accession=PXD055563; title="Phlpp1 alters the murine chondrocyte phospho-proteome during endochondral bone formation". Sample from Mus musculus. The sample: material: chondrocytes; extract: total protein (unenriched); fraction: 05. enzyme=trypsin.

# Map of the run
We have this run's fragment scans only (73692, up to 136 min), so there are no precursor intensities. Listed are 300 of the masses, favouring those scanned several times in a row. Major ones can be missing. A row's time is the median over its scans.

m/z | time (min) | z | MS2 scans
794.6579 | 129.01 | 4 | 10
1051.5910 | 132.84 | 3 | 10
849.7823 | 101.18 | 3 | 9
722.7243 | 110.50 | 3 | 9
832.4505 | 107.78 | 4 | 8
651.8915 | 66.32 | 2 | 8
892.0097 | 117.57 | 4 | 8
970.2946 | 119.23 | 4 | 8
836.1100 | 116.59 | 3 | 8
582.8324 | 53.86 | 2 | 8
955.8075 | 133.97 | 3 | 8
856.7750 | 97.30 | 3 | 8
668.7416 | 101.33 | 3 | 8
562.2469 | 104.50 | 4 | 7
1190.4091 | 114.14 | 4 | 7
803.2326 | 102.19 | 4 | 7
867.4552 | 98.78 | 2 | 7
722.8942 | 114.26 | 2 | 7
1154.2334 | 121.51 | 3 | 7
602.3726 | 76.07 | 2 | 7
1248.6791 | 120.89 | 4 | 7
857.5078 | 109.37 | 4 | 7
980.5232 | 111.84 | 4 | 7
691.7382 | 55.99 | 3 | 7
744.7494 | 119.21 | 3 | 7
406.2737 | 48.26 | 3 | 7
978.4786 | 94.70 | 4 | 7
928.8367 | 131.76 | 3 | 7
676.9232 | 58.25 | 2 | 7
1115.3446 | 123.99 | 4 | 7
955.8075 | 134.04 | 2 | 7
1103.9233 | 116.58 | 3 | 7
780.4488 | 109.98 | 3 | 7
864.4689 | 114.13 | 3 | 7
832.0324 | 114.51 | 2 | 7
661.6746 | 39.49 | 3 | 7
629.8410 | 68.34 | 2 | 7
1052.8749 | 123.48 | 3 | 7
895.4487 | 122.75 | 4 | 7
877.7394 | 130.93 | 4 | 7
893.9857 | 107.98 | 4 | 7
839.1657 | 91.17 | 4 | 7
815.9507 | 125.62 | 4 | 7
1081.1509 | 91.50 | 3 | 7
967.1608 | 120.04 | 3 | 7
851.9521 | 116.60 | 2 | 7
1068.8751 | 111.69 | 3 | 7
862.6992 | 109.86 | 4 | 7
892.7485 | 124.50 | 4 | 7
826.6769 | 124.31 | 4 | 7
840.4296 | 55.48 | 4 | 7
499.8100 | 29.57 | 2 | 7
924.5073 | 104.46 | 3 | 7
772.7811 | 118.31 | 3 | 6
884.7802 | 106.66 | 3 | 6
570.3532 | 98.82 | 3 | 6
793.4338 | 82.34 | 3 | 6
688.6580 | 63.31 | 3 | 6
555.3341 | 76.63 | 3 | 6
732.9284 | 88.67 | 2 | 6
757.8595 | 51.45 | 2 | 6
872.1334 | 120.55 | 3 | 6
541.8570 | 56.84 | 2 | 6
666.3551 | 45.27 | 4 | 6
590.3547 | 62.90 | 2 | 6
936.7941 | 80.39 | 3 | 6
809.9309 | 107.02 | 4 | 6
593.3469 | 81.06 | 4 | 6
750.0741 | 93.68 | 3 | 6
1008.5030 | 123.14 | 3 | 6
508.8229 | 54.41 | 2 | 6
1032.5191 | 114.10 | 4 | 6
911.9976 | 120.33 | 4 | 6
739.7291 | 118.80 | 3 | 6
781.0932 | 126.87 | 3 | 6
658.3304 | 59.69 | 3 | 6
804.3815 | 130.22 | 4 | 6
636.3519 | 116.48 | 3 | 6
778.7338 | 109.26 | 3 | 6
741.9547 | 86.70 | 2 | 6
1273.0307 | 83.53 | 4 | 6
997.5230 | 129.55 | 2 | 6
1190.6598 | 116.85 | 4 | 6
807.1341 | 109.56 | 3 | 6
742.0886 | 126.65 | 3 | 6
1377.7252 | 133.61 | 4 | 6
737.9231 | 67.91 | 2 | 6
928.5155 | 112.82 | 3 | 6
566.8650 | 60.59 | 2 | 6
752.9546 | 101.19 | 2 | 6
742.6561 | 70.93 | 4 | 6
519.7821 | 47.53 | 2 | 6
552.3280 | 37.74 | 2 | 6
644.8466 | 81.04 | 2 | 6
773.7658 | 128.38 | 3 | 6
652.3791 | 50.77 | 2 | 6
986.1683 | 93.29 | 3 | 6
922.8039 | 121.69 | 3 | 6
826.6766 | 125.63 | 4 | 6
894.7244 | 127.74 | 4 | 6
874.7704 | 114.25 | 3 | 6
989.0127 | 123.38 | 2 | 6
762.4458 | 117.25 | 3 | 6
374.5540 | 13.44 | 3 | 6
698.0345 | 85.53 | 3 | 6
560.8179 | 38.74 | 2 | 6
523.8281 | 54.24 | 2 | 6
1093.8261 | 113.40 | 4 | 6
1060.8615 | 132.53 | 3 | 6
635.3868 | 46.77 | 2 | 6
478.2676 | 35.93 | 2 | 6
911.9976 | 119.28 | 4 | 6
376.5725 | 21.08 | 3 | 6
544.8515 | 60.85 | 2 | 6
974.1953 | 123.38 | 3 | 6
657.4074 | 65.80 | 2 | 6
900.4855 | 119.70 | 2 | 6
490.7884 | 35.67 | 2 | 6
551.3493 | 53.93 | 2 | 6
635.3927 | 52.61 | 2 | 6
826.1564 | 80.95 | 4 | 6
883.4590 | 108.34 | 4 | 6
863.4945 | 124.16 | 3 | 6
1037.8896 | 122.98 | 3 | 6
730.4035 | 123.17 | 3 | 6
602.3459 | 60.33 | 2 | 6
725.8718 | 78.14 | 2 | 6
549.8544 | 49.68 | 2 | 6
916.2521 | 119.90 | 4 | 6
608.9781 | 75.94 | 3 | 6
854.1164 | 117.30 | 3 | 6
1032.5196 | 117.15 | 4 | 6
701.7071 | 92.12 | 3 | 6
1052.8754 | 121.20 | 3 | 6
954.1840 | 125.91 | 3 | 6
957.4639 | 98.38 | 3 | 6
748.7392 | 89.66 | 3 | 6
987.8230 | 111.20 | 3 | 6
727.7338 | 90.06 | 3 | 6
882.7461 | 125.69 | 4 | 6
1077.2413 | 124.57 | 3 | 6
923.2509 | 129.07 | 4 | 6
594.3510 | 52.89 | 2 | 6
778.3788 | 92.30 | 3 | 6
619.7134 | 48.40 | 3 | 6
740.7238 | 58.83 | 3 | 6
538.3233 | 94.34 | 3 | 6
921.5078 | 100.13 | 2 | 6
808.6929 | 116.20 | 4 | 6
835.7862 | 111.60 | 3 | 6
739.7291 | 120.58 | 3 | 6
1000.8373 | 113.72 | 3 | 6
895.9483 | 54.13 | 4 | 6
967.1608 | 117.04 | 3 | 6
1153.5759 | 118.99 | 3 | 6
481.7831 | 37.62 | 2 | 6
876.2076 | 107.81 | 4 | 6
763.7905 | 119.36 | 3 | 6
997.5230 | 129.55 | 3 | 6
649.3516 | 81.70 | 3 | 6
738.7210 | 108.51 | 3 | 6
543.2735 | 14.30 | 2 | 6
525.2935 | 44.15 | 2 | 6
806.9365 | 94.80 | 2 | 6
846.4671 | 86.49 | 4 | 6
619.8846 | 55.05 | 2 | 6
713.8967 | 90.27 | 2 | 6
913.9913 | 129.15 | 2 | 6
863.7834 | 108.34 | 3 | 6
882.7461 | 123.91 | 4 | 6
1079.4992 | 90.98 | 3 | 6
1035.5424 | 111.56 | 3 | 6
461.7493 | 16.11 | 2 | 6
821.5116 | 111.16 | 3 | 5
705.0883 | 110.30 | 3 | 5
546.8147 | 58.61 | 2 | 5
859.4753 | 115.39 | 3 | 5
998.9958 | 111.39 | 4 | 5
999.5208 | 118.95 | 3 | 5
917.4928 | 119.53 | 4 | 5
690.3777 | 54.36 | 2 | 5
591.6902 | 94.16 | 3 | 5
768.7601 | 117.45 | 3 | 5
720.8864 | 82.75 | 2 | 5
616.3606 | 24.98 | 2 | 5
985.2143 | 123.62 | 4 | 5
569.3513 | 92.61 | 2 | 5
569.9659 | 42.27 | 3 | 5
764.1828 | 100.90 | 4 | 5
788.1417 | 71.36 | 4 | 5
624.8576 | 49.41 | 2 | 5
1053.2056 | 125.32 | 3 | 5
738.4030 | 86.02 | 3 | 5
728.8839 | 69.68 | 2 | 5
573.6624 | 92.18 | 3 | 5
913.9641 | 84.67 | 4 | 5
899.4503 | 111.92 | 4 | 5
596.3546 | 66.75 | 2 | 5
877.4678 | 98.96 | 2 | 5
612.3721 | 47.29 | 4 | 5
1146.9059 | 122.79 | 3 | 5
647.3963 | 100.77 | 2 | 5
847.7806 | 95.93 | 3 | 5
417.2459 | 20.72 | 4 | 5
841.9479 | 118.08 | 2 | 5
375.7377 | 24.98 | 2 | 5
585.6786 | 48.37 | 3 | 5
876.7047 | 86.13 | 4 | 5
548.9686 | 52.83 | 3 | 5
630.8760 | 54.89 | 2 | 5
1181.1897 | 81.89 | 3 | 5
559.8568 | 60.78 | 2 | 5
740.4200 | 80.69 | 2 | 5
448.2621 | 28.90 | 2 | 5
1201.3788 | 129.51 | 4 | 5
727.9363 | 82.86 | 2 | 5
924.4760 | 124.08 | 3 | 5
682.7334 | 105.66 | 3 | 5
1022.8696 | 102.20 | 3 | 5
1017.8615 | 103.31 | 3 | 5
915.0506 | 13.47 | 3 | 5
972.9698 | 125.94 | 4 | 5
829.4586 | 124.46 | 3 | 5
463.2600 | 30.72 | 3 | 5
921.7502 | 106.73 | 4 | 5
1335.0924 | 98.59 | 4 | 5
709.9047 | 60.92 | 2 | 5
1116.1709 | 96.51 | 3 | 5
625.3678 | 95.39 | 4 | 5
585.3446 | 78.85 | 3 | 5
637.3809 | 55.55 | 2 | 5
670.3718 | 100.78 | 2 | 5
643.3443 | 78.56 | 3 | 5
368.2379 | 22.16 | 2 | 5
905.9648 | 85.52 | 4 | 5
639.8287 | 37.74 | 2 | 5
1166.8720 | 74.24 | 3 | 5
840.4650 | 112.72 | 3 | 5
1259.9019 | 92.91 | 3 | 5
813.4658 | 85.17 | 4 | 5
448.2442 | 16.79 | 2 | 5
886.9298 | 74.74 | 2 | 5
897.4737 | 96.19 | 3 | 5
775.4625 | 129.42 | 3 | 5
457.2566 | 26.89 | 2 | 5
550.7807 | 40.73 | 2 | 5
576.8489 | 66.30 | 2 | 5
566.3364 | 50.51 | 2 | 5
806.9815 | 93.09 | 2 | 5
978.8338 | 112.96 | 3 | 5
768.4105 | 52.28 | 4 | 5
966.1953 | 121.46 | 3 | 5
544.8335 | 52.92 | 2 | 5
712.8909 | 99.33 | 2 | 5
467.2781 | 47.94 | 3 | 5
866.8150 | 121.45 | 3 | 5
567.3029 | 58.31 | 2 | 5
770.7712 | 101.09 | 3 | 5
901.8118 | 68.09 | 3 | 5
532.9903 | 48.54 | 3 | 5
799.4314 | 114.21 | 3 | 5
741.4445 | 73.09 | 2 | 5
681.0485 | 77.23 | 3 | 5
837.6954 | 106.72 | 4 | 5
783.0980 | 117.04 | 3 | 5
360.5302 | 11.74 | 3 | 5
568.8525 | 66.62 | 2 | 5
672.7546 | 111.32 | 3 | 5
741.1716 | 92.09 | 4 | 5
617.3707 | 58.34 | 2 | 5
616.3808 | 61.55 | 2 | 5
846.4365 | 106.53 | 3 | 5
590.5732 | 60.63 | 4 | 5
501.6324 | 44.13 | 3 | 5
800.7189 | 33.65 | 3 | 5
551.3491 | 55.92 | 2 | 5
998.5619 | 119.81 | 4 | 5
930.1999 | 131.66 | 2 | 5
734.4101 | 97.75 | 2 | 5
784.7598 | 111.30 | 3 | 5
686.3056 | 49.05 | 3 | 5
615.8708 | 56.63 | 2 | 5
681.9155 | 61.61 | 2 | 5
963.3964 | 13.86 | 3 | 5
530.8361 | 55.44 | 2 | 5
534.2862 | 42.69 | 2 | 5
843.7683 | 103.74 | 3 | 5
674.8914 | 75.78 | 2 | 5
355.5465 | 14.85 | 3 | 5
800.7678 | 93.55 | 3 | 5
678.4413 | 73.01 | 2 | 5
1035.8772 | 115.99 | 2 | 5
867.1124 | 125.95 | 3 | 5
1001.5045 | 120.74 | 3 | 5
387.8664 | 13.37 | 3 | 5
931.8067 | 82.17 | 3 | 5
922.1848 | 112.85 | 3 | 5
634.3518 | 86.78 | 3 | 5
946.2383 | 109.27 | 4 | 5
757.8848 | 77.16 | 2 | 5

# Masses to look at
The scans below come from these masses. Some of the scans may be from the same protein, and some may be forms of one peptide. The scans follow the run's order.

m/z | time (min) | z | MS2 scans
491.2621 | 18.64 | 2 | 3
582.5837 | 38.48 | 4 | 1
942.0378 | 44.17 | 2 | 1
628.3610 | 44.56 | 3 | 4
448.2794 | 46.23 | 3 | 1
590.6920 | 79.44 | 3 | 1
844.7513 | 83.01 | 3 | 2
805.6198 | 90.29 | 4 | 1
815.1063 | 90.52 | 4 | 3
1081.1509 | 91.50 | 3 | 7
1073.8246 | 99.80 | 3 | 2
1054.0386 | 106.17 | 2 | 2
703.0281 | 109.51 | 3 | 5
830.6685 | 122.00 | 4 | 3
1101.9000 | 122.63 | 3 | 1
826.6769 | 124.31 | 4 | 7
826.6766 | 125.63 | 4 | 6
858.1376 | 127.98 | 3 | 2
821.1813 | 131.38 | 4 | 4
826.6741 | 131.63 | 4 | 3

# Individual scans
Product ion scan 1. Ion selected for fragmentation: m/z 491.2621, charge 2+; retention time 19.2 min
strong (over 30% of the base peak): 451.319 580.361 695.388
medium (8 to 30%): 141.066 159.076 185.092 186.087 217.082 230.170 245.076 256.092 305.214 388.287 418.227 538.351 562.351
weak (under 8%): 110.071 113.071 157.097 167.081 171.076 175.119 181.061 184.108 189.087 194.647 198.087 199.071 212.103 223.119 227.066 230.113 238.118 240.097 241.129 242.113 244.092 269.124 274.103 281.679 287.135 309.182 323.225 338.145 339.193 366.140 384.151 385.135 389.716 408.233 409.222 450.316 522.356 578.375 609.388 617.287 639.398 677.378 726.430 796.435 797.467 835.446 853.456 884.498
Peak annotations: [(451.319, "y(1)+"), (580.361, "y(2)+"), (695.388, "y(3)+"), (796.435, "y(4)+"), (853.456, "y(5)+"), (186.087, "b(3)+"), (287.135, "b(4)+"), (562.351, "y(2)-H2O+"), (677.378, "y(3)-H2O+"), (389.716, "y(4)-H2O++"), (835.446, "y(5)-H2O+"), (418.227, "y(5)-H2O++"), (269.124, "b(4)-H2O+"), (384.151, "b(5)-H2O+"), (141.066, "internal GT-H2O"), (159.076, "internal GT"), (189.087, "internal TD-CO"), (199.071, "internal TD-H2O"), (212.103, "internal AGT-H2O"), (217.082, "internal TD"), (227.066, "internal DE-H2O"), (230.113, "internal AGT"), (245.076, "internal DE"), (256.092, "internal GTD-H2O"), (274.103, "internal GTD"), (305.214, "cleaved tag")]
Putative IDs:
  GAGTDEK(tmtpro): firm, 99%
Protein: Annexin A5 (Anxa5, P48036) (or a close relative)

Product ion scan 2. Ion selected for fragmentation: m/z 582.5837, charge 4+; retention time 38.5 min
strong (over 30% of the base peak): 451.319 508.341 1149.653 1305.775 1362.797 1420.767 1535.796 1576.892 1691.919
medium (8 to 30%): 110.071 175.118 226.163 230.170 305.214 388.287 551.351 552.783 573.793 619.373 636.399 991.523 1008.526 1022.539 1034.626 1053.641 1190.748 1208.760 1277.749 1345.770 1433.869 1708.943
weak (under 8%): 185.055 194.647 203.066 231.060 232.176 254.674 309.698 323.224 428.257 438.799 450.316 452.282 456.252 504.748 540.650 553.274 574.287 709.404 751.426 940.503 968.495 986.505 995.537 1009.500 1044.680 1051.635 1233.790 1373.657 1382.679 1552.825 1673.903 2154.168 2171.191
Peak annotations: [(451.319, "y(1)+"), (226.163, "y(1)++"), (508.341, "y(2)+"), (254.674, "y(2)++"), (636.399, "y(3)+"), (751.426, "y(4)+"), (1022.539, "y(7)+"), (1190.748, "b(5)+"), (1305.775, "b(6)+"), (1362.797, "b(7)+"), (1576.892, "b(9)+"), (1691.919, "b(10)+"), (619.373, "y(3)-NH3+"), (438.799, "b(2)-NH3++"), (1044.680, "b(4)-NH3+"), (1345.770, "b(7)-NH3+"), (1673.903, "b(10)-H2O+"), (203.066, "internal DD-CO"), (231.060, "internal DD"), (305.214, "cleaved tag")]
Putative IDs:
  (tmtpro)-K(tmtpro)RPAEN(deam)GVDDQGK(tmtpro): firm, 98%
Protein: Ribosome production factor 2 homolog (Rpf2, Q9JJ80)

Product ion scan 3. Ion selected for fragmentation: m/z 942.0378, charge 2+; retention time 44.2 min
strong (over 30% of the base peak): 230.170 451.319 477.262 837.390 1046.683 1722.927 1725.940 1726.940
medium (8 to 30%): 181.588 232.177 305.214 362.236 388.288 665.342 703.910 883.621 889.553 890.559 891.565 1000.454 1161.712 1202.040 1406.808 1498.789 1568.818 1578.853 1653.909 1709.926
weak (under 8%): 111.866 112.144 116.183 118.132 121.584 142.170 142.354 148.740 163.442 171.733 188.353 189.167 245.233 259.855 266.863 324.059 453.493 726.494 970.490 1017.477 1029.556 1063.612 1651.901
Peak annotations: [(451.319, "y(1)+"), (883.621, "y(2)+"), (1046.683, "y(3)+"), (1161.712, "y(4)+"), (1406.808, "y(7)+"), (703.910, "y(7)++"), (362.236, "b(1)+"), (477.262, "b(2)+"), (665.342, "b(4)+"), (837.390, "b(6)+"), (1000.454, "b(7)+"), (305.214, "cleaved tag")]
Putative IDs:
  (tmtpro)-GDTSGDYK(tmtpro)K(tmtpro): firm, 99%
Protein: Annexin A5 (Anxa5, P48036)

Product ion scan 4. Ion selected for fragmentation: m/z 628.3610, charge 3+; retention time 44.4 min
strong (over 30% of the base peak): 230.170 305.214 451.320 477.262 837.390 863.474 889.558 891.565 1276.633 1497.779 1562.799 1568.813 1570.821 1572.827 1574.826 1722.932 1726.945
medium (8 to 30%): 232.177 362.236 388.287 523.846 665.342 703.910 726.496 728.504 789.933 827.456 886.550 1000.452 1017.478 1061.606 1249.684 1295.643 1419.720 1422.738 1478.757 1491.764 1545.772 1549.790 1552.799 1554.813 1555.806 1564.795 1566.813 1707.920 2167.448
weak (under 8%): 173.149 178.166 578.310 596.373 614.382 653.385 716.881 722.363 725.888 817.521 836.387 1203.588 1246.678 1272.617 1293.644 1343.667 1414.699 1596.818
The same neutral mass as scan 3, at another charge and at about the same time. Recurring here: scan 3's b(1)+, b(2)+, b(4)+, b(6)+, b(7)+, y(1)+ and y(7)++.
Peak annotations: [(451.320, "y(1)+"), (523.846, "y(3)++"), (653.385, "y(6)++"), (703.910, "y(7)++"), (362.236, "b(1)+"), (477.262, "b(2)+"), (578.310, "b(3)+"), (665.342, "b(4)+"), (722.363, "b(5)+"), (837.390, "b(6)+"), (1000.452, "b(7)+"), (716.881, "b(8)++"), (305.214, "cleaved tag")]
Putative IDs:
  (tmtpro)-GDTSGDYK(tmtpro)K(tmtpro): firm, 99%
Protein: Annexin A5 (Anxa5, P48036)

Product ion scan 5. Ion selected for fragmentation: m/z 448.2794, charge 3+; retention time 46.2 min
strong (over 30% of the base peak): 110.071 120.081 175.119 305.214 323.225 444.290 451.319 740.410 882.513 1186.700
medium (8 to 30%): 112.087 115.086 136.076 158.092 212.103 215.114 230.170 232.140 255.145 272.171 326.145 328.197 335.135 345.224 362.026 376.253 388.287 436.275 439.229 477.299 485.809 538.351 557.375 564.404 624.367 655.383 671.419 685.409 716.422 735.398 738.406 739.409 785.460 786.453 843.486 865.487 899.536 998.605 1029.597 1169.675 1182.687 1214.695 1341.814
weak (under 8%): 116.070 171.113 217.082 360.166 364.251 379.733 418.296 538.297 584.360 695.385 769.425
Peak annotations: [(175.119, "y(1)+"), (232.140, "y(2)+"), (345.224, "y(3)+"), (444.290, "y(4)+"), (557.375, "y(5)+"), (671.419, "y(6)+"), (785.460, "y(7)+"), (882.513, "y(8)+"), (786.453, "b(4)+"), (899.536, "b(5)+"), (998.605, "b(6)+"), (158.092, "y(1)-NH3+"), (215.114, "y(2)-NH3+"), (328.197, "y(3)-NH3+"), (865.487, "y(8)-NH3+"), (655.383, "b(3)-NH3+"), (769.425, "b(4)-NH3+"), (326.145, "internal PNN"), (439.229, "internal PNNL"), (538.297, "internal PNNLV"), (112.087, "imm(R-NH3)"), (305.214, "cleaved tag")]
Putative IDs:
  (tmtpro)-RPNNLVIGR: firm, 99%
Protein: Ribosome production factor 2 homolog (Rpf2, Q9JJ80)

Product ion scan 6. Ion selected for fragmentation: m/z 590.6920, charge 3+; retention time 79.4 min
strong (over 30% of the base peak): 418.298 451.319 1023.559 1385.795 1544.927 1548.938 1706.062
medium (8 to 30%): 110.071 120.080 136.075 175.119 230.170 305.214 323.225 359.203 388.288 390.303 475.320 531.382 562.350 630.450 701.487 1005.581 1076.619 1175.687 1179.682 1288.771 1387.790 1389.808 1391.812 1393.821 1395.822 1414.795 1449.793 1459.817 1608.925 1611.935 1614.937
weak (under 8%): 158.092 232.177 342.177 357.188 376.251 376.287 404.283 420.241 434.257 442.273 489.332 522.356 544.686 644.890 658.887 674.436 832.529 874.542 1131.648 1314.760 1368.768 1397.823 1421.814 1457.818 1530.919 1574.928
Peak annotations: [(175.119, "y(1)+"), (359.203, "y(3)+"), (418.298, "b(1)+"), (531.382, "b(2)+"), (630.450, "b(3)+"), (701.487, "b(4)+"), (832.529, "b(5)+"), (158.092, "y(1)-NH3+"), (342.177, "y(3)-NH3+"), (874.542, "y(5)-CH4SO+"), (1005.581, "y(6)-CH4SO+"), (1076.619, "y(7)-CH4SO+"), (1175.687, "y(8)-CH4SO+"), (1288.771, "y(9)-CH4SO+"), (390.303, "a(1)+"), (305.214, "cleaved tag")]
Putative IDs:
  (tmtpro)-LIVAMM(ox)K(tmtpro)PSR: fair, 80%
  (tmtpro)-LIVAM(ox)MK(tmtpro)PSR: speculative, 5%
Protein: Annexin A5 (Anxa5, P48036)

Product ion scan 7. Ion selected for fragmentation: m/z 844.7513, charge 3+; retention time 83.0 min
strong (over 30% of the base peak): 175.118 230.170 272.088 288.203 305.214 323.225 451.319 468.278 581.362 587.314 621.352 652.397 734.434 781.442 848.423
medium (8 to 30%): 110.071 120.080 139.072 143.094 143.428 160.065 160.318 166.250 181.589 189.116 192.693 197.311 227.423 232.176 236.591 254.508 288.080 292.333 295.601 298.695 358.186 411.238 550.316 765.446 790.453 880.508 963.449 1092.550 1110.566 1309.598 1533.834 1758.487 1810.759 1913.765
Peak annotations: [(175.118, "y(1)+"), (288.203, "y(2)+"), (587.314, "y(5)+"), (848.423, "y(7)+"), (963.449, "y(8)+"), (1309.598, "y(12)+"), (550.316, "b(3)+"), (621.352, "b(4)+"), (734.434, "b(5)+"), (1110.566, "b(9)+"), (1092.550, "b(9)-H2O+"), (120.080, "imm(F)"), (305.214, "cleaved tag")]
Putative IDs:
  (tmtpro)-SASAISSDSISTSADNFSPDLR: good, 90%
Protein: Phosphatidylinositol-3,5-bisphosphate 3-phosphatase MTMR2 (Mtmr2, Q9Z2D1)

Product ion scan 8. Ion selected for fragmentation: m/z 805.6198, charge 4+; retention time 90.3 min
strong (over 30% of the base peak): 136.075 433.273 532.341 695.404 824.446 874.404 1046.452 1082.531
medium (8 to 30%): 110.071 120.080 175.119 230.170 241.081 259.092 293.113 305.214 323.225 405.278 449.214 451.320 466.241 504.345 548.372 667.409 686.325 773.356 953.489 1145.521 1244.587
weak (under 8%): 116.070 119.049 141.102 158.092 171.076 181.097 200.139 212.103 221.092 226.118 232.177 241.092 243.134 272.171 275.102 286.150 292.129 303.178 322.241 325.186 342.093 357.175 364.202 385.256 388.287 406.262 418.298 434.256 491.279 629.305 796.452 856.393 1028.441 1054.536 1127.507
Peak annotations: [(175.119, "y(1)+"), (303.178, "y(2)+"), (466.241, "y(3)+"), (629.305, "y(4)+"), (686.325, "y(5)+"), (773.356, "y(6)+"), (874.404, "y(7)+"), (1046.452, "y(9)+"), (1145.521, "y(10)+"), (1244.587, "y(11)+"), (433.273, "b(1)+"), (532.341, "b(2)+"), (695.404, "b(3)+"), (824.446, "b(4)+"), (953.489, "b(5)+"), (1082.531, "b(6)+"), (158.092, "y(1)-NH3+"), (286.150, "y(2)-NH3+"), (449.214, "y(3)-NH3+"), (856.393, "y(7)-H2O+"), (1028.441, "y(9)-H2O+"), (1127.507, "y(10)-H2O+"), (405.278, "a(1)+"), (504.345, "a(2)+"), (667.409, "a(3)+"), (796.452, "a(4)+"), (1054.536, "a(6)+"), (221.092, "internal YG"), (241.081, "internal EE-H2O"), (243.134, "internal LE"), (259.092, "internal EE"), (275.102, "internal YE-H2O"), (292.129, "internal YQ"), (293.113, "internal YE"), (357.175, "internal NLE"), (136.075, "imm(Y)"), (305.214, "cleaved tag")]
Putative IDs:
  (tmtpro)-QVYEEEYGSNLEDDVVGDTSGYYQR: firm, 99%
Protein: Annexin A5 (Anxa5, P48036)

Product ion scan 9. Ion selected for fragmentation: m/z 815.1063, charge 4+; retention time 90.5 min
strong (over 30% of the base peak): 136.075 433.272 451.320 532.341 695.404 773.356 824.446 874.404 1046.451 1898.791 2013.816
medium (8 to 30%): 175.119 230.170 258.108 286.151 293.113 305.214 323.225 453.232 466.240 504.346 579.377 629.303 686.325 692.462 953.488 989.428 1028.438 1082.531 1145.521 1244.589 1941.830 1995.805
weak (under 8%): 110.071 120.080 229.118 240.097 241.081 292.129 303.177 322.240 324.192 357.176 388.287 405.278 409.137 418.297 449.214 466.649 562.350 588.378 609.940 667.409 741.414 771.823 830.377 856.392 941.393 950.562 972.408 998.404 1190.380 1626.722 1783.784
Against scan 8, the neutral mass is about 37.95 Da heavier. Recurring here: that scan's y(3)+, y(4)+, y(5)+, y(6)+, y(7)+, y(9)+, y(10)+ and y(11)+.
Peak annotations: [(175.119, "y(1)+"), (303.177, "y(2)+"), (466.240, "y(3)+"), (629.303, "y(4)+"), (686.325, "y(5)+"), (773.356, "y(6)+"), (874.404, "y(7)+"), (989.428, "y(8)+"), (1046.451, "y(9)+"), (1145.521, "y(10)+"), (1244.589, "y(11)+"), (433.272, "b(1)+"), (532.341, "b(2)+"), (695.404, "b(3)+"), (824.446, "b(4)+"), (953.488, "b(5)+"), (1082.531, "b(6)+"), (1898.791, "b(13)+"), (2013.816, "b(14)+"), (286.151, "y(2)-NH3+"), (449.214, "y(3)-NH3+"), (856.392, "y(7)-H2O+"), (972.408, "y(8)-NH3+"), (1028.438, "y(9)-H2O+"), (998.404, "y(18)-NH3++"), (1995.805, "b(14)-H2O+"), (405.278, "a(1)+"), (504.346, "a(2)+"), (667.409, "a(3)+"), (292.129, "internal YQ"), (293.113, "internal YE"), (136.075, "imm(Y)"), (305.214, "cleaved tag")]
Putative IDs:
  (tmtpro)-QVYEEEYGSNLEDDVVGDTSGYYQR and a calcium ion in place of two protons (+37.947 Da), position not fixed by the fragments: good, 90%
Protein: Annexin A5 (Anxa5, P48036)

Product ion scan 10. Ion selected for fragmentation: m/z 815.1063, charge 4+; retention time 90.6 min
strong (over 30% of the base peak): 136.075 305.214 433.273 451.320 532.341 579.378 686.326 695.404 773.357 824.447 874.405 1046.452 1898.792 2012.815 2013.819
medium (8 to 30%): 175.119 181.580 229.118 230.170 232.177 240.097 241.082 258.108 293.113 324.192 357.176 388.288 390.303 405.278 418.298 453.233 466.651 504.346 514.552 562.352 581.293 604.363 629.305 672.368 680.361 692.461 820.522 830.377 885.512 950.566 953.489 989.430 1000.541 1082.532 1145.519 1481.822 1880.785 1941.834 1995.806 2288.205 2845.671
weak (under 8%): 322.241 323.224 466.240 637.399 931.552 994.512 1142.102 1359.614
Same precursor as scan 9 and at about the same time. Recurring here: scan 9's y(3)+, y(4)+, y(5)+, y(6)+, y(7)+, y(8)+, y(9)+ and y(10)+.
Peak annotations: [(175.119, "y(1)+"), (466.240, "y(3)+"), (629.305, "y(4)+"), (686.326, "y(5)+"), (773.357, "y(6)+"), (874.405, "y(7)+"), (989.430, "y(8)+"), (1046.452, "y(9)+"), (1145.519, "y(10)+"), (1359.614, "y(12)+"), (2012.815, "y(18)+"), (433.273, "b(1)+"), (532.341, "b(2)+"), (695.404, "b(3)+"), (824.447, "b(4)+"), (953.489, "b(5)+"), (1082.532, "b(6)+"), (1898.792, "b(13)+"), (2013.819, "b(14)+"), (1880.785, "b(13)-H2O+"), (1995.806, "b(14)-H2O+"), (405.278, "a(1)+"), (504.346, "a(2)+"), (293.113, "internal YE"), (136.075, "imm(Y)"), (305.214, "cleaved tag")]
Putative IDs:
  (tmtpro)-QVYEEEYGSNLEDDVVGDTSGYYQR plus a calcium ion in place of two protons (+37.947 Da), site not determined: good, 90%
Protein: Annexin A5 (Anxa5, P48036)

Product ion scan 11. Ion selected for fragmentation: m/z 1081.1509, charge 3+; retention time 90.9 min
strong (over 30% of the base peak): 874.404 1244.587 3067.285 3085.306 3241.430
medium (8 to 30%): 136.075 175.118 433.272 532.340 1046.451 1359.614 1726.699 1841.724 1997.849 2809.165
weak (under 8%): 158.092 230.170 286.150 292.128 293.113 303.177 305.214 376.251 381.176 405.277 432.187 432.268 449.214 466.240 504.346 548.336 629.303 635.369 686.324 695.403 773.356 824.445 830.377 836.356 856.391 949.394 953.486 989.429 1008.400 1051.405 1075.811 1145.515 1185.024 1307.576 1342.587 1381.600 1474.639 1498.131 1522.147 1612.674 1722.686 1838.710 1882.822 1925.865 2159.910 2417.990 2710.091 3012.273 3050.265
Against scan 8, this peptide measures about 21.98 Da heavier. Recurring here: scan 8's y(3)+, y(4)+, y(5)+, y(6)+, y(7)+, y(9)+, y(10)+ and y(11)+.
Peak annotations: [(175.118, "y(1)+"), (303.177, "y(2)+"), (466.240, "y(3)+"), (629.303, "y(4)+"), (686.324, "y(5)+"), (773.356, "y(6)+"), (874.404, "y(7)+"), (989.429, "y(8)+"), (1046.451, "y(9)+"), (1145.515, "y(10)+"), (1244.587, "y(11)+"), (1359.614, "y(12)+"), (1474.639, "y(13)+"), (2159.910, "y(19)+"), (2417.990, "y(21)+"), (2710.091, "y(23)+"), (2809.165, "y(24)+"), (433.272, "b(1)+"), (532.340, "b(2)+"), (695.403, "b(3)+"), (824.445, "b(4)+"), (953.486, "b(5)+"), (1882.822, "b(13)+"), (1997.849, "b(14)+"), (158.092, "y(1)-NH3+"), (286.150, "y(2)-NH3+"), (449.214, "y(3)-NH3+"), (856.391, "y(7)-H2O+"), (1342.587, "y(12)-NH3+"), (405.277, "a(1)+"), (504.346, "a(2)+"), (3241.430, "prec+"), (292.128, "internal YQ"), (293.113, "internal YE"), (136.075, "imm(Y)"), (305.214, "cleaved tag")]
Putative IDs:
  (tmtpro)-QVYEEEYGSNLEDDVVGDTSGYYQR and a sodium ion in place of a proton (+21.982 Da), position not fixed by the fragments: good, 90%
Protein: Annexin A5 (Anxa5, P48036)

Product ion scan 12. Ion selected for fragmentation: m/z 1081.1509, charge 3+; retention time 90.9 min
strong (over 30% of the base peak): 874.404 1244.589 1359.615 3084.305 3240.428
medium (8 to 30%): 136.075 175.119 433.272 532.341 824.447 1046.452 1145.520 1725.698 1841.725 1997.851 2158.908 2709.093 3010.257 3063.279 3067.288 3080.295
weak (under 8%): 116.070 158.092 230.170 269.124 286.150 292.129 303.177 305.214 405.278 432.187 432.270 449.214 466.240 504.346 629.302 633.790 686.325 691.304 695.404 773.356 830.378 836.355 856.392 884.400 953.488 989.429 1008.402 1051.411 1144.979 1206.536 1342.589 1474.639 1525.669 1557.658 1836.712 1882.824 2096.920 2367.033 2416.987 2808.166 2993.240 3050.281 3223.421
Same precursor as scan 11 and at about the same time. A modification may sit on another residue here, which would move the fragments between the two sites. The peaks in common include scan 11's y(6)+, y(7)+, y(8)+, y(9)+, y(10)+, y(11)+, y(12)+ and y(13)+.
Peak annotations: [(175.119, "y(1)+"), (303.177, "y(2)+"), (466.240, "y(3)+"), (629.302, "y(4)+"), (686.325, "y(5)+"), (773.356, "y(6)+"), (874.404, "y(7)+"), (989.429, "y(8)+"), (1046.452, "y(9)+"), (1145.520, "y(10)+"), (1244.589, "y(11)+"), (1359.615, "y(12)+"), (1474.639, "y(13)+"), (1144.979, "y(20)++"), (433.272, "b(1)+"), (532.341, "b(2)+"), (695.404, "b(3)+"), (824.447, "b(4)+"), (953.488, "b(5)+"), (1525.669, "b(10)+"), (1882.824, "b(13)+"), (1997.851, "b(14)+"), (2096.920, "b(15)+"), (158.092, "y(1)-NH3+"), (286.150, "y(2)-NH3+"), (449.214, "y(3)-NH3+"), (856.392, "y(7)-H2O+"), (1342.589, "y(12)-NH3+"), (3050.281, "b(24)-NH3+"), (405.278, "a(1)+"), (504.346, "a(2)+"), (292.129, "internal YQ"), (136.075, "imm(Y)"), (305.214, "cleaved tag")]
Putative IDs:
  (tmtpro)-QVYEEEYGSNLEDDVVGDTSGYYQR + a sodium ion in place of a proton (+21.982 Da) (site open): good, 90%
Protein: Annexin A5 (Anxa5, P48036)

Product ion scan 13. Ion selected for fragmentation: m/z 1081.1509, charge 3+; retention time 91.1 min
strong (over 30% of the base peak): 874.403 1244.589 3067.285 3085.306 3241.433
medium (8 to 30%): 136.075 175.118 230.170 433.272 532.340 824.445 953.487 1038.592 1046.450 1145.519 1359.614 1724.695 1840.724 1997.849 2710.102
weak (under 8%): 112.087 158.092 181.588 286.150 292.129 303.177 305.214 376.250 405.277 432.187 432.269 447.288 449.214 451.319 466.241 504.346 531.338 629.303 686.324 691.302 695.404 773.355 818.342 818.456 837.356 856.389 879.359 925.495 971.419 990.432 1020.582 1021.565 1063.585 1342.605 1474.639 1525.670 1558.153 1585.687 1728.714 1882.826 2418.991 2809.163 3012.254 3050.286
The same precursor as scan 11 and at about the same time. A modification may sit on another residue here, which would move the fragments between the two sites. Recurring here: that scan's y(7)+, y(9)+, y(10)+, y(11)+, y(12)+, y(13)+, y(23)+ and y(24)+.
Peak annotations: [(175.118, "y(1)+"), (303.177, "y(2)+"), (466.241, "y(3)+"), (629.303, "y(4)+"), (686.324, "y(5)+"), (773.355, "y(6)+"), (874.403, "y(7)+"), (1046.450, "y(9)+"), (1145.519, "y(10)+"), (1244.589, "y(11)+"), (1359.614, "y(12)+"), (1474.639, "y(13)+"), (2710.102, "y(23)+"), (2809.163, "y(24)+"), (433.272, "b(1)+"), (532.340, "b(2)+"), (695.404, "b(3)+"), (824.445, "b(4)+"), (953.487, "b(5)+"), (1525.670, "b(10)+"), (1882.826, "b(13)+"), (1997.849, "b(14)+"), (158.092, "y(1)-NH3+"), (286.150, "y(2)-NH3+"), (449.214, "y(3)-NH3+"), (856.389, "y(7)-H2O+"), (971.419, "y(8)-H2O+"), (3050.286, "b(24)-NH3+"), (405.277, "a(1)+"), (504.346, "a(2)+"), (925.495, "a(5)+"), (3241.433, "prec+"), (292.129, "internal YQ"), (112.087, "imm(R-NH3)"), (136.075, "imm(Y)"), (305.214, "cleaved tag")]
Putative IDs:
  (tmtpro)-QVYEEEYGSNLEDDVVGDTSGYYQR plus a sodium ion in place of a proton (+21.982 Da), site not determined: good, 90%
Protein: Annexin A5 (Anxa5, P48036)

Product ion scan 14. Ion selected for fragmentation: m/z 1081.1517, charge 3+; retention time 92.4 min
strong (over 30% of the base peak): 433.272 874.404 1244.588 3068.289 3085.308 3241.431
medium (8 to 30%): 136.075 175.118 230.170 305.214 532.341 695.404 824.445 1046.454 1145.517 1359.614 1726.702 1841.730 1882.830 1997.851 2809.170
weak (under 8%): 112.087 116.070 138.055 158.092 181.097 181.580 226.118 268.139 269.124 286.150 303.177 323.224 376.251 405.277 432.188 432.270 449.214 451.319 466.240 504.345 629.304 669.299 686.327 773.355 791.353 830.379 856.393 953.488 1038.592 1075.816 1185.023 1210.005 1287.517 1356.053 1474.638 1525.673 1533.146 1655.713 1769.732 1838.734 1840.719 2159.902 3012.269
Same precursor as scan 11. Shared peaks include scan 11's y(7)+, y(9)+, y(10)+, y(11)+, y(12)+, y(13)+, y(19)+ and y(24)+.
Peak annotations: [(175.118, "y(1)+"), (303.177, "y(2)+"), (466.240, "y(3)+"), (629.304, "y(4)+"), (686.327, "y(5)+"), (773.355, "y(6)+"), (874.404, "y(7)+"), (1046.454, "y(9)+"), (1145.517, "y(10)+"), (1244.588, "y(11)+"), (1359.614, "y(12)+"), (1474.638, "y(13)+"), (2159.902, "y(19)+"), (2809.170, "y(24)+"), (433.272, "b(1)+"), (532.341, "b(2)+"), (695.404, "b(3)+"), (824.445, "b(4)+"), (953.488, "b(5)+"), (1882.830, "b(13)+"), (1997.851, "b(14)+"), (158.092, "y(1)-NH3+"), (286.150, "y(2)-NH3+"), (449.214, "y(3)-NH3+"), (669.299, "y(5)-NH3+"), (856.393, "y(7)-H2O+"), (405.277, "a(1)+"), (504.345, "a(2)+"), (3241.431, "prec+"), (112.087, "imm(R-NH3)"), (136.075, "imm(Y)"), (305.214, "cleaved tag")]
Putative IDs:
  (tmtpro)-QVYEEEYGSNLEDDVVGDTSGYYQR, carrying a sodium ion in place of a proton (+21.982 Da) at an undetermined site: good, 90%
Protein: Annexin A5 (Anxa5, P48036)

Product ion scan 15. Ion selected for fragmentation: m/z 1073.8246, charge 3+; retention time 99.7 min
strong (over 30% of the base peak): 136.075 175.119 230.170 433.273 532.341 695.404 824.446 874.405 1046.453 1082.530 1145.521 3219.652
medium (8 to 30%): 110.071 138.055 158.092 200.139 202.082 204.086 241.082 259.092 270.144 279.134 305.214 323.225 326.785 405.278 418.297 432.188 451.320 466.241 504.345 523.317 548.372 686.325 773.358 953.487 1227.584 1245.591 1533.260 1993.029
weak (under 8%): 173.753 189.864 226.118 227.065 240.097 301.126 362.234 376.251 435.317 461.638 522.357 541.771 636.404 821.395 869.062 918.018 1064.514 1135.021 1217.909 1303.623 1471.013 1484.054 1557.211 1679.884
The same neutral mass as scan 8, at another charge, but 9 min later. Recurring here: that scan's b(6)+, y(1)+, y(3)+, y(5)+, y(6)+, y(7)+, y(9)+ and y(10)+.
Peak annotations: [(175.119, "y(1)+"), (466.241, "y(3)+"), (686.325, "y(5)+"), (773.358, "y(6)+"), (874.405, "y(7)+"), (1046.453, "y(9)+"), (1145.521, "y(10)+"), (433.273, "b(1)+"), (532.341, "b(2)+"), (695.404, "b(3)+"), (824.446, "b(4)+"), (953.487, "b(5)+"), (1082.530, "b(6)+"), (1245.591, "b(7)+"), (158.092, "y(1)-NH3+"), (1064.514, "b(6)-H2O+"), (1227.584, "b(7)-H2O+"), (405.278, "a(1)+"), (504.345, "a(2)+"), (202.082, "internal SN"), (241.082, "internal EE-H2O"), (259.092, "internal EE"), (136.075, "imm(Y)"), (305.214, "cleaved tag")]
Putative IDs:
  (tmtpro)-QVYEEEYGSNLEDDVVGDTSGYYQR: firm, 99%
Protein: Annexin A5 (Anxa5, P48036)

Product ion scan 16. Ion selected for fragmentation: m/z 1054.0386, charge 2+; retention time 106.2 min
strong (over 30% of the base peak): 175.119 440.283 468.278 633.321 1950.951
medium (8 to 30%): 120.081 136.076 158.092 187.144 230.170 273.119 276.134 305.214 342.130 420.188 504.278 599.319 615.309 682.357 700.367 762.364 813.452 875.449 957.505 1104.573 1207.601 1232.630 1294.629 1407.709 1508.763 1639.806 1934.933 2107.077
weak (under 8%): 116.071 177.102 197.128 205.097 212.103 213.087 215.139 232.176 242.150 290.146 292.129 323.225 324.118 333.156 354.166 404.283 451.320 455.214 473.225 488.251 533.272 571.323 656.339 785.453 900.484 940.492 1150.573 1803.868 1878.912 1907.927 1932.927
Peak annotations: [(175.119, "y(1)+"), (290.146, "y(2)+"), (504.278, "y(4)+"), (633.321, "y(5)+"), (762.364, "y(6)+"), (875.449, "y(7)+"), (1150.573, "y(9)+"), (1207.601, "y(10)+"), (1294.629, "y(11)+"), (1407.709, "y(12)+"), (1508.763, "y(13)+"), (1639.806, "y(14)+"), (468.278, "b(1)+"), (599.319, "b(2)+"), (700.367, "b(3)+"), (813.452, "b(4)+"), (900.484, "b(5)+"), (957.505, "b(6)+"), (1104.573, "b(7)+"), (1232.630, "b(8)+"), (158.092, "y(1)-NH3+"), (273.119, "y(2)-NH3+"), (615.309, "y(5)-H2O+"), (682.357, "b(3)-H2O+"), (440.283, "a(1)+"), (571.323, "a(2)+"), (785.453, "a(4)+"), (2107.077, "prec+"), (177.102, "internal GF-CO"), (187.144, "internal TI-CO"), (197.128, "internal TI-H2O"), (205.097, "internal GF"), (215.139, "internal TI"), (242.150, "internal QI"), (276.134, "internal FQ"), (292.129, "internal SGF"), (333.156, "internal GFQ"), (420.188, "internal SGFQ"), (473.225, "internal IEET"), (120.081, "imm(F)"), (136.076, "imm(Y)"), (305.214, "cleaved tag")]
Putative IDs:
  (tmtpro)-YMTISGFQIEETIDR: firm, 99%
Protein: Annexin A5 (Anxa5, P48036)

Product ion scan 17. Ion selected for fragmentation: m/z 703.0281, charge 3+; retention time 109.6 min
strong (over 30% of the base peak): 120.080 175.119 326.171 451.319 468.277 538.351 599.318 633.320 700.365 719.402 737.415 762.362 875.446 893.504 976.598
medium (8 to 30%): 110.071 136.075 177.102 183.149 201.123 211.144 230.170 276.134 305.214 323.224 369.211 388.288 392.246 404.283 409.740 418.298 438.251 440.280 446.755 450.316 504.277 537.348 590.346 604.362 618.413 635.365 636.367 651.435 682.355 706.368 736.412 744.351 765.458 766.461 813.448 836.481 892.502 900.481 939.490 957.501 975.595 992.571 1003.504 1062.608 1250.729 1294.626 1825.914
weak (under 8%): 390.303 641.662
The same neutral mass as scan 16, at another charge, but 3 min later. The peaks in common include scan 16's b(5)+, b(6)+, y(1)+, y(4)+, y(5)+, y(6)+, y(7)+ and y(11)+.
Peak annotations: [(175.119, "y(1)+"), (504.277, "y(4)+"), (633.320, "y(5)+"), (762.362, "y(6)+"), (875.446, "y(7)+"), (1003.504, "y(8)+"), (1294.626, "y(11)+"), (468.277, "b(1)+"), (599.318, "b(2)+"), (700.365, "b(3)+"), (813.448, "b(4)+"), (900.481, "b(5)+"), (957.501, "b(6)+"), (744.351, "y(6)-H2O+"), (682.355, "b(3)-H2O+"), (939.490, "b(6)-H2O+"), (440.280, "a(1)+"), (201.123, "internal IS"), (276.134, "internal FQ"), (120.080, "imm(F)"), (136.075, "imm(Y)"), (305.214, "cleaved tag")]
Putative IDs:
  (tmtpro)-YMTISGFQIEETIDR: firm, 99%
Protein: Annexin A5 (Anxa5, P48036)

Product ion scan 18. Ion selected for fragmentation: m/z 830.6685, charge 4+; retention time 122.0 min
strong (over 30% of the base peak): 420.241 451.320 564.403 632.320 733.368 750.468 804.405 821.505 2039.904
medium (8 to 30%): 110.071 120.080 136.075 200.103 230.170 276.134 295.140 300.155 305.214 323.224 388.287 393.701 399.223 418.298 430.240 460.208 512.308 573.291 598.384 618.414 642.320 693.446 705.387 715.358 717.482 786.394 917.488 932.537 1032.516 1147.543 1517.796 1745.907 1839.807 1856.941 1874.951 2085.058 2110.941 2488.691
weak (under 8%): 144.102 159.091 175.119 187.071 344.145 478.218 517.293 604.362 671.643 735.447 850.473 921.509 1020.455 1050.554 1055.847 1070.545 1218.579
Peak annotations: -
Putative IDs: unknown

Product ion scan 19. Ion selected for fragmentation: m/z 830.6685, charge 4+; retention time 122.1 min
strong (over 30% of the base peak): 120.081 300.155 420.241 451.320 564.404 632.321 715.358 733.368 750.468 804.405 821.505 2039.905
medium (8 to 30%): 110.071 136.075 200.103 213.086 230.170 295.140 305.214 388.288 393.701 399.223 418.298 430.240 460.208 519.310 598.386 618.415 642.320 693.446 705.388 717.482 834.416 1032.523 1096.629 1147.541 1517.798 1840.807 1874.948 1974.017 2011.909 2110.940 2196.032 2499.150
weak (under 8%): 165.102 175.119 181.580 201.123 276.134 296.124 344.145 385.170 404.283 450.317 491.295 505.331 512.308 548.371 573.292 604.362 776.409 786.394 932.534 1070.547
Peak annotations: [(451.320, "y(1)+"), (564.404, "y(2)+"), (693.446, "y(3)+"), (750.468, "y(4)+"), (821.505, "y(5)+"), (1096.629, "y(7)+"), (1874.948, "y(14)+"), (1974.017, "y(15)+"), (420.241, "b(1)+"), (632.321, "b(3)+"), (733.368, "b(4)+"), (804.405, "b(5)+"), (1032.523, "b(7)+"), (1147.541, "b(8)+"), (1840.807, "b(14)+"), (2039.905, "b(16)+"), (2110.940, "b(17)+"), (2499.150, "b(20)+"), (932.534, "y(6)-NH3+"), (715.358, "b(4)-H2O+"), (786.394, "b(5)-H2O+"), (776.409, "a(5)+"), (2011.909, "a(16)+"), (200.103, "internal AQ"), (213.086, "internal PD"), (276.134, "internal FQ"), (300.155, "internal AID"), (344.145, "internal IDD"), (385.170, "internal PDTA"), (120.081, "imm(F)"), (305.214, "cleaved tag")]
Putative IDs:
  (tmtpro)-DPDTAIDDAQVELDAQALFQAGELK(tmtpro) with a calcium ion in place of two protons (+37.947 Da) (unlocalised): good, 90%
Protein: Annexin A5 (Anxa5, P48036)

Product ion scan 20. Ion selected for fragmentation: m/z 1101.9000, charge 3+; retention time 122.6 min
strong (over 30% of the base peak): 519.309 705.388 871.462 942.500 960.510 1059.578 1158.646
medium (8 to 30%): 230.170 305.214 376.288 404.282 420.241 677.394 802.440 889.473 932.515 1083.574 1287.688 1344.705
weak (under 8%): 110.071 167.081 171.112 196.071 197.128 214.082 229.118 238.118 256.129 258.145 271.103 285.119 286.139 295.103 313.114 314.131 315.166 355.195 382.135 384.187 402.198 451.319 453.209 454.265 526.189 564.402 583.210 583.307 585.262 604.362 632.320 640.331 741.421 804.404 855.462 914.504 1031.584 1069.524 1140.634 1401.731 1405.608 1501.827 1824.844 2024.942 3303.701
Peak annotations: [(451.319, "y(1)+"), (564.402, "y(2)+"), (1501.827, "y(11)+"), (420.241, "b(1)+"), (632.320, "b(3)+"), (804.404, "b(5)+"), (305.214, "cleaved tag")]
Putative IDs:
  (tmtpro)-DPDTAIDDAQVELDAQALFQAGELK(tmtpro) + a sodium ion in place of a proton (+21.982 Da) (site open): tentative, 40%
  none of these: tentative, 60%
Protein: Annexin A5 (Anxa5, P48036), if the peptide is right

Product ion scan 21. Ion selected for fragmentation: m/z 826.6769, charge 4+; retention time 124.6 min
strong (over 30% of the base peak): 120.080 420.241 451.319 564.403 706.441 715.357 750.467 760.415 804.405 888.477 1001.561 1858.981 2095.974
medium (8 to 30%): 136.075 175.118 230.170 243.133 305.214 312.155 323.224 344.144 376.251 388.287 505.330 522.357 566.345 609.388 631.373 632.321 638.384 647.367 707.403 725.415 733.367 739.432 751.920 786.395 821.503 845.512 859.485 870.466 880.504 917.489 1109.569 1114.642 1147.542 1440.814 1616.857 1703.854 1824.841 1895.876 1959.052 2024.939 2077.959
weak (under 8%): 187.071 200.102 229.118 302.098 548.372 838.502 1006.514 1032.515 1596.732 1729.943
Compared with scan 19, this peptide measures about 15.97 Da lighter. Recurring here: that scan's b(4)+, b(5)+, b(7)+, b(8)+, y(1)+, y(2)+, y(4)+ and y(5)+. Shifted by that mass: scan 19's b(14)+ to 1824.841, y(14)+ to 1858.981.
Peak annotations: [(451.319, "y(1)+"), (564.403, "y(2)+"), (750.467, "y(4)+"), (821.503, "y(5)+"), (1616.857, "y(12)+"), (1729.943, "y(13)+"), (1858.981, "y(14)+"), (420.241, "b(1)+"), (632.321, "b(3)+"), (733.367, "b(4)+"), (804.405, "b(5)+"), (917.489, "b(6)+"), (1032.515, "b(7)+"), (1147.542, "b(8)+"), (1824.841, "b(14)+"), (1895.876, "b(15)+"), (715.357, "b(4)-H2O+"), (786.395, "b(5)-H2O+"), (2077.959, "b(17)-NH3+"), (187.071, "internal DA"), (200.102, "internal AQ"), (229.118, "internal ID"), (243.133, "internal EL"), (302.098, "internal DDA"), (344.144, "internal IDD"), (120.080, "imm(F)"), (305.214, "cleaved tag")]
Putative IDs:
  (tmtpro)-DPDTAIDDAQVELDAQALFQAGELK(tmtpro) and a sodium ion in place of a proton (+21.982 Da), position not fixed by the fragments: good, 90%
Protein: Annexin A5 (Anxa5, P48036)

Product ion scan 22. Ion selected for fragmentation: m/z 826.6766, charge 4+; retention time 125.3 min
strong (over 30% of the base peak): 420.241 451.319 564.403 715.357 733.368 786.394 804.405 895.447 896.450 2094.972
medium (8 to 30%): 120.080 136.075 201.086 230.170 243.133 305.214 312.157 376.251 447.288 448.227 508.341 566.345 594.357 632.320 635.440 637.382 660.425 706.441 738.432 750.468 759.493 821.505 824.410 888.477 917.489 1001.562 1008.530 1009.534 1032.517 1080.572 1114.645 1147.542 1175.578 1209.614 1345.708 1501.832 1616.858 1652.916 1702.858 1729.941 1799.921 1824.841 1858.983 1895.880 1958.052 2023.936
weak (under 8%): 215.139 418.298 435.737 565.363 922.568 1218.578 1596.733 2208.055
Same precursor as scan 21. A modification may sit on another residue here, which would move the fragments between the two sites. Recurring here: that scan's b(8)+, b(14)+, b(15)+, y(1)+, y(2)+, y(4)+, y(5)+ and y(14)+.
Peak annotations: [(451.319, "y(1)+"), (564.403, "y(2)+"), (750.468, "y(4)+"), (821.505, "y(5)+"), (1858.983, "y(14)+"), (1958.052, "y(15)+"), (420.241, "b(1)+"), (632.320, "b(3)+"), (733.368, "b(4)+"), (804.405, "b(5)+"), (917.489, "b(6)+"), (1032.517, "b(7)+"), (1147.542, "b(8)+"), (1218.578, "b(9)+"), (1596.733, "b(12)+"), (1824.841, "b(14)+"), (1895.880, "b(15)+"), (2023.936, "b(16)+"), (2094.972, "b(17)+"), (2208.055, "b(18)+"), (715.357, "b(4)-H2O+"), (786.394, "b(5)-H2O+"), (215.139, "internal EL-CO"), (243.133, "internal EL"), (120.080, "imm(F)"), (305.214, "cleaved tag")]
Putative IDs:
  (tmtpro)-DPDTAIDDAQVELDAQALFQAGELK(tmtpro) with a sodium ion in place of a proton (+21.982 Da) (unlocalised): good, 90%
Protein: Annexin A5 (Anxa5, P48036)

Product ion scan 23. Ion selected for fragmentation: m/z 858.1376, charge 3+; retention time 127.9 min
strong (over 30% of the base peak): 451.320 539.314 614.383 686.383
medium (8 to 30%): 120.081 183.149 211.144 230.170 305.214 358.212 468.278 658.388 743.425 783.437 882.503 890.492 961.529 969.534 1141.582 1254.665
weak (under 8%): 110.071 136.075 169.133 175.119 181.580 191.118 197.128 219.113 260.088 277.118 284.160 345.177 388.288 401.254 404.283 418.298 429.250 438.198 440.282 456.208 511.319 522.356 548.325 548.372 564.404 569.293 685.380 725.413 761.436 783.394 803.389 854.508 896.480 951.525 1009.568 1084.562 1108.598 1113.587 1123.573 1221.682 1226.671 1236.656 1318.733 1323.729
Peak annotations: [(451.320, "y(1)+"), (614.383, "y(2)+"), (743.425, "y(3)+"), (890.492, "y(4)+"), (961.529, "y(5)+"), (1108.598, "y(6)+"), (1221.682, "y(7)+"), (1318.733, "y(8)+"), (468.278, "b(1)+"), (539.314, "b(2)+"), (686.383, "b(3)+"), (783.437, "b(4)+"), (882.503, "b(5)+"), (969.534, "b(6)+"), (1084.562, "b(7)+"), (1141.582, "b(8)+"), (1254.665, "b(9)+"), (725.413, "y(3)-H2O+"), (951.525, "b(6)-H2O+"), (1123.573, "b(8)-H2O+"), (1236.656, "b(9)-H2O+"), (440.282, "a(1)+"), (511.319, "a(2)+"), (658.388, "a(3)+"), (854.508, "a(5)+"), (1113.587, "a(8)+"), (1226.671, "a(9)+"), (169.133, "internal PV-CO"), (183.149, "internal LP-CO"), (191.118, "internal AF-CO"), (197.128, "internal PV"), (211.144, "internal LP"), (219.113, "internal AF"), (260.088, "internal SN(deam)G"), (277.118, "internal FE"), (284.160, "internal PVS"), (358.212, "internal PLF"), (429.250, "internal PLFA"), (456.208, "internal PVSN(deam)G"), (569.293, "internal PVSN(deam)GL"), (120.081, "imm(F)"), (136.075, "imm(Y)"), (305.214, "cleaved tag")]
Putative IDs:
  (tmtpro)-YAFPVSN(deam)GLPLFAFEYK(tmtpro): firm, 99%
Protein: Phosphatidylinositol-3,5-bisphosphate 3-phosphatase MTMR2 (Mtmr2, Q9Z2D1)

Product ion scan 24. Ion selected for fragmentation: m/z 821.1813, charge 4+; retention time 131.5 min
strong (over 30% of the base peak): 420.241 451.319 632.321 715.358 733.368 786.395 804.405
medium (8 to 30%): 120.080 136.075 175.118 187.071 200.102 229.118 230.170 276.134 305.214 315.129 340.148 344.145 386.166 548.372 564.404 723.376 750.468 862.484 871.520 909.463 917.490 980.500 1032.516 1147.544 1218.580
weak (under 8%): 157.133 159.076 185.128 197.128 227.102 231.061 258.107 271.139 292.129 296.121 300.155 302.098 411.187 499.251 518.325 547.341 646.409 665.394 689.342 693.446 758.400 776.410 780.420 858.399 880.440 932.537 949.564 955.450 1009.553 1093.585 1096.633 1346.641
Against scan 22, this peptide measures about 21.98 Da lighter. The peaks in common include scan 22's b(5)+, b(6)+, b(7)+, b(8)+, b(9)+, y(1)+, y(2)+ and y(4)+.
Peak annotations: [(451.319, "y(1)+"), (564.404, "y(2)+"), (693.446, "y(3)+"), (750.468, "y(4)+"), (949.564, "y(6)+"), (1096.633, "y(7)+"), (420.241, "b(1)+"), (632.321, "b(3)+"), (733.368, "b(4)+"), (804.405, "b(5)+"), (917.490, "b(6)+"), (1032.516, "b(7)+"), (1147.544, "b(8)+"), (1218.580, "b(9)+"), (1346.641, "b(10)+"), (932.537, "y(6)-NH3+"), (715.358, "b(4)-H2O+"), (786.395, "b(5)-H2O+"), (776.410, "a(5)+"), (157.133, "internal AI-CO"), (159.076, "internal DA-CO"), (185.128, "internal AI"), (187.071, "internal DA"), (200.102, "internal AQ"), (229.118, "internal ID"), (231.061, "internal DD"), (258.107, "internal AGE"), (271.139, "internal AQA"), (276.134, "internal FQ"), (300.155, "internal AID"), (302.098, "internal DDA"), (315.129, "internal DAQ"), (344.145, "internal IDD"), (386.166, "internal DAQA"), (120.080, "imm(F)"), (305.214, "cleaved tag")]
Putative IDs:
  (tmtpro)-DPDTAIDDAQVELDAQALFQAGELK(tmtpro): firm, 99%
Protein: Annexin A5 (Anxa5, P48036)

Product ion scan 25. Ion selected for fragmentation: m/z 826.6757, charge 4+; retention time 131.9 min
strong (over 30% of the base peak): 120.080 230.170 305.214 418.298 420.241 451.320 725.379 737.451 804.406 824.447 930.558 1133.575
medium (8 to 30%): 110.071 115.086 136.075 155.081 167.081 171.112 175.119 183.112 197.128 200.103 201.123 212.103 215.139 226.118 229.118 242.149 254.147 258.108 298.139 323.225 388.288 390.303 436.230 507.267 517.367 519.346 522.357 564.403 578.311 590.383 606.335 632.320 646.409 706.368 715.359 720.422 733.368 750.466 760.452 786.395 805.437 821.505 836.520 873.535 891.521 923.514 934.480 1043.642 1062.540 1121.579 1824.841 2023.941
Peak annotations: [(451.320, "y(1)+"), (564.403, "y(2)+"), (750.466, "y(4)+"), (821.505, "y(5)+"), (420.241, "b(1)+"), (632.320, "b(3)+"), (733.368, "b(4)+"), (804.406, "b(5)+"), (1824.841, "b(14)+"), (2023.941, "b(16)+"), (715.359, "b(4)-H2O+"), (786.395, "b(5)-H2O+"), (258.108, "internal AGE"), (120.080, "imm(F)"), (305.214, "cleaved tag")]
Putative IDs:
  (tmtpro)-DPDTAIDDAQVELDAQALFQAGELK(tmtpro), carrying a sodium ion in place of a proton (+21.982 Da) at an undetermined site: tentative, 40%
  none of these: tentative, 60%
Protein: Annexin A5 (Anxa5, P48036), if the peptide is right

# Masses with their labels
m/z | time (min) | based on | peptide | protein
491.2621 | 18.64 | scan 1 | GAGTDEK(tmtpro) | Anxa5 (or a close relative)
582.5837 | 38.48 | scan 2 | (tmtpro)-K(tmtpro)RPAEN(deam)GVDDQGK(tmtpro) | Rpf2
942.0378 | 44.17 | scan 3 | (tmtpro)-GDTSGDYK(tmtpro)K(tmtpro) | Anxa5
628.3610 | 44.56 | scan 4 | (tmtpro)-GDTSGDYK(tmtpro)K(tmtpro) | Anxa5
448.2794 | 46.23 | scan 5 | (tmtpro)-RPNNLVIGR | Rpf2
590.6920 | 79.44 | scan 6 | (tmtpro)-LIVAMM(ox)K(tmtpro)PSR (site uncertain) | Anxa5
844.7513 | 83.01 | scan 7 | (tmtpro)-SASAISSDSISTSADNFSPDLR | Mtmr2
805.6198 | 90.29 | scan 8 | (tmtpro)-QVYEEEYGSNLEDDVVGDTSGYYQR | Anxa5
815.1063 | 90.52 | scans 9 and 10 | (tmtpro)-QVYEEEYGSNLEDDVVGDTSGYYQR plus a calcium ion in place of two protons (+37.947 Da), site not determined | Anxa5
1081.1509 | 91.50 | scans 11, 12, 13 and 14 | (tmtpro)-QVYEEEYGSNLEDDVVGDTSGYYQR, carrying a sodium ion in place of a proton (+21.982 Da) at an undetermined site | Anxa5
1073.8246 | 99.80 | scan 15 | (tmtpro)-QVYEEEYGSNLEDDVVGDTSGYYQR | Anxa5
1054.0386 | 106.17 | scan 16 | (tmtpro)-YMTISGFQIEETIDR | Anxa5
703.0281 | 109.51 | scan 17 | (tmtpro)-YMTISGFQIEETIDR | Anxa5
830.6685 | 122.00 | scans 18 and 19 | (tmtpro)-DPDTAIDDAQVELDAQALFQAGELK(tmtpro) plus a calcium ion in place of two protons (+37.947 Da), site not determined | Anxa5
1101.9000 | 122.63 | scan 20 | (tmtpro)-DPDTAIDDAQVELDAQALFQAGELK(tmtpro) plus a sodium ion in place of a proton (+21.982 Da), site not determined (only a guess) | Anxa5, if the peptide is right
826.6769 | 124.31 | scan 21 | (tmtpro)-DPDTAIDDAQVELDAQALFQAGELK(tmtpro) and a sodium ion in place of a proton (+21.982 Da), position not fixed by the fragments | Anxa5
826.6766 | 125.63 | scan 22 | (tmtpro)-DPDTAIDDAQVELDAQALFQAGELK(tmtpro), carrying a sodium ion in place of a proton (+21.982 Da) at an undetermined site | Anxa5
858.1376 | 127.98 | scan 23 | (tmtpro)-YAFPVSN(deam)GLPLFAFEYK(tmtpro) | Mtmr2
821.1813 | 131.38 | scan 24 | (tmtpro)-DPDTAIDDAQVELDAQALFQAGELK(tmtpro) | Anxa5
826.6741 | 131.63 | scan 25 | (tmtpro)-DPDTAIDDAQVELDAQALFQAGELK(tmtpro) with a sodium ion in place of a proton (+21.982 Da) (unlocalised) (only a guess) | Anxa5, if the peptide is right

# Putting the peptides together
- Scans 1, 3, 4, 6, 8, 9, 10, 11, 12, 13, 14, 15, 16, 17, 19, 21, 22 and 24: 6 peptides of Annexin A5 (Anxa5, P48036). These scans cover residues 78-87, 100-106, 125-149, 160-184, 211-225 and 300-308 of its 319 residues. 1 of the peptides could also come from a close relative. Scans 20 and 25 may belong here too.
- Scans 2 and 5: 2 peptides of Ribosome production factor 2 homolog (Rpf2, Q9JJ80). These scans cover residues 99-107 and 286-298 of its 306 residues.
- Scans 7 and 23: 2 peptides of Phosphatidylinositol-3,5-bisphosphate 3-phosphatase MTMR2 (Mtmr2, Q9Z2D1). These scans cover residues 41-62 and 182-198 of its 643 residues.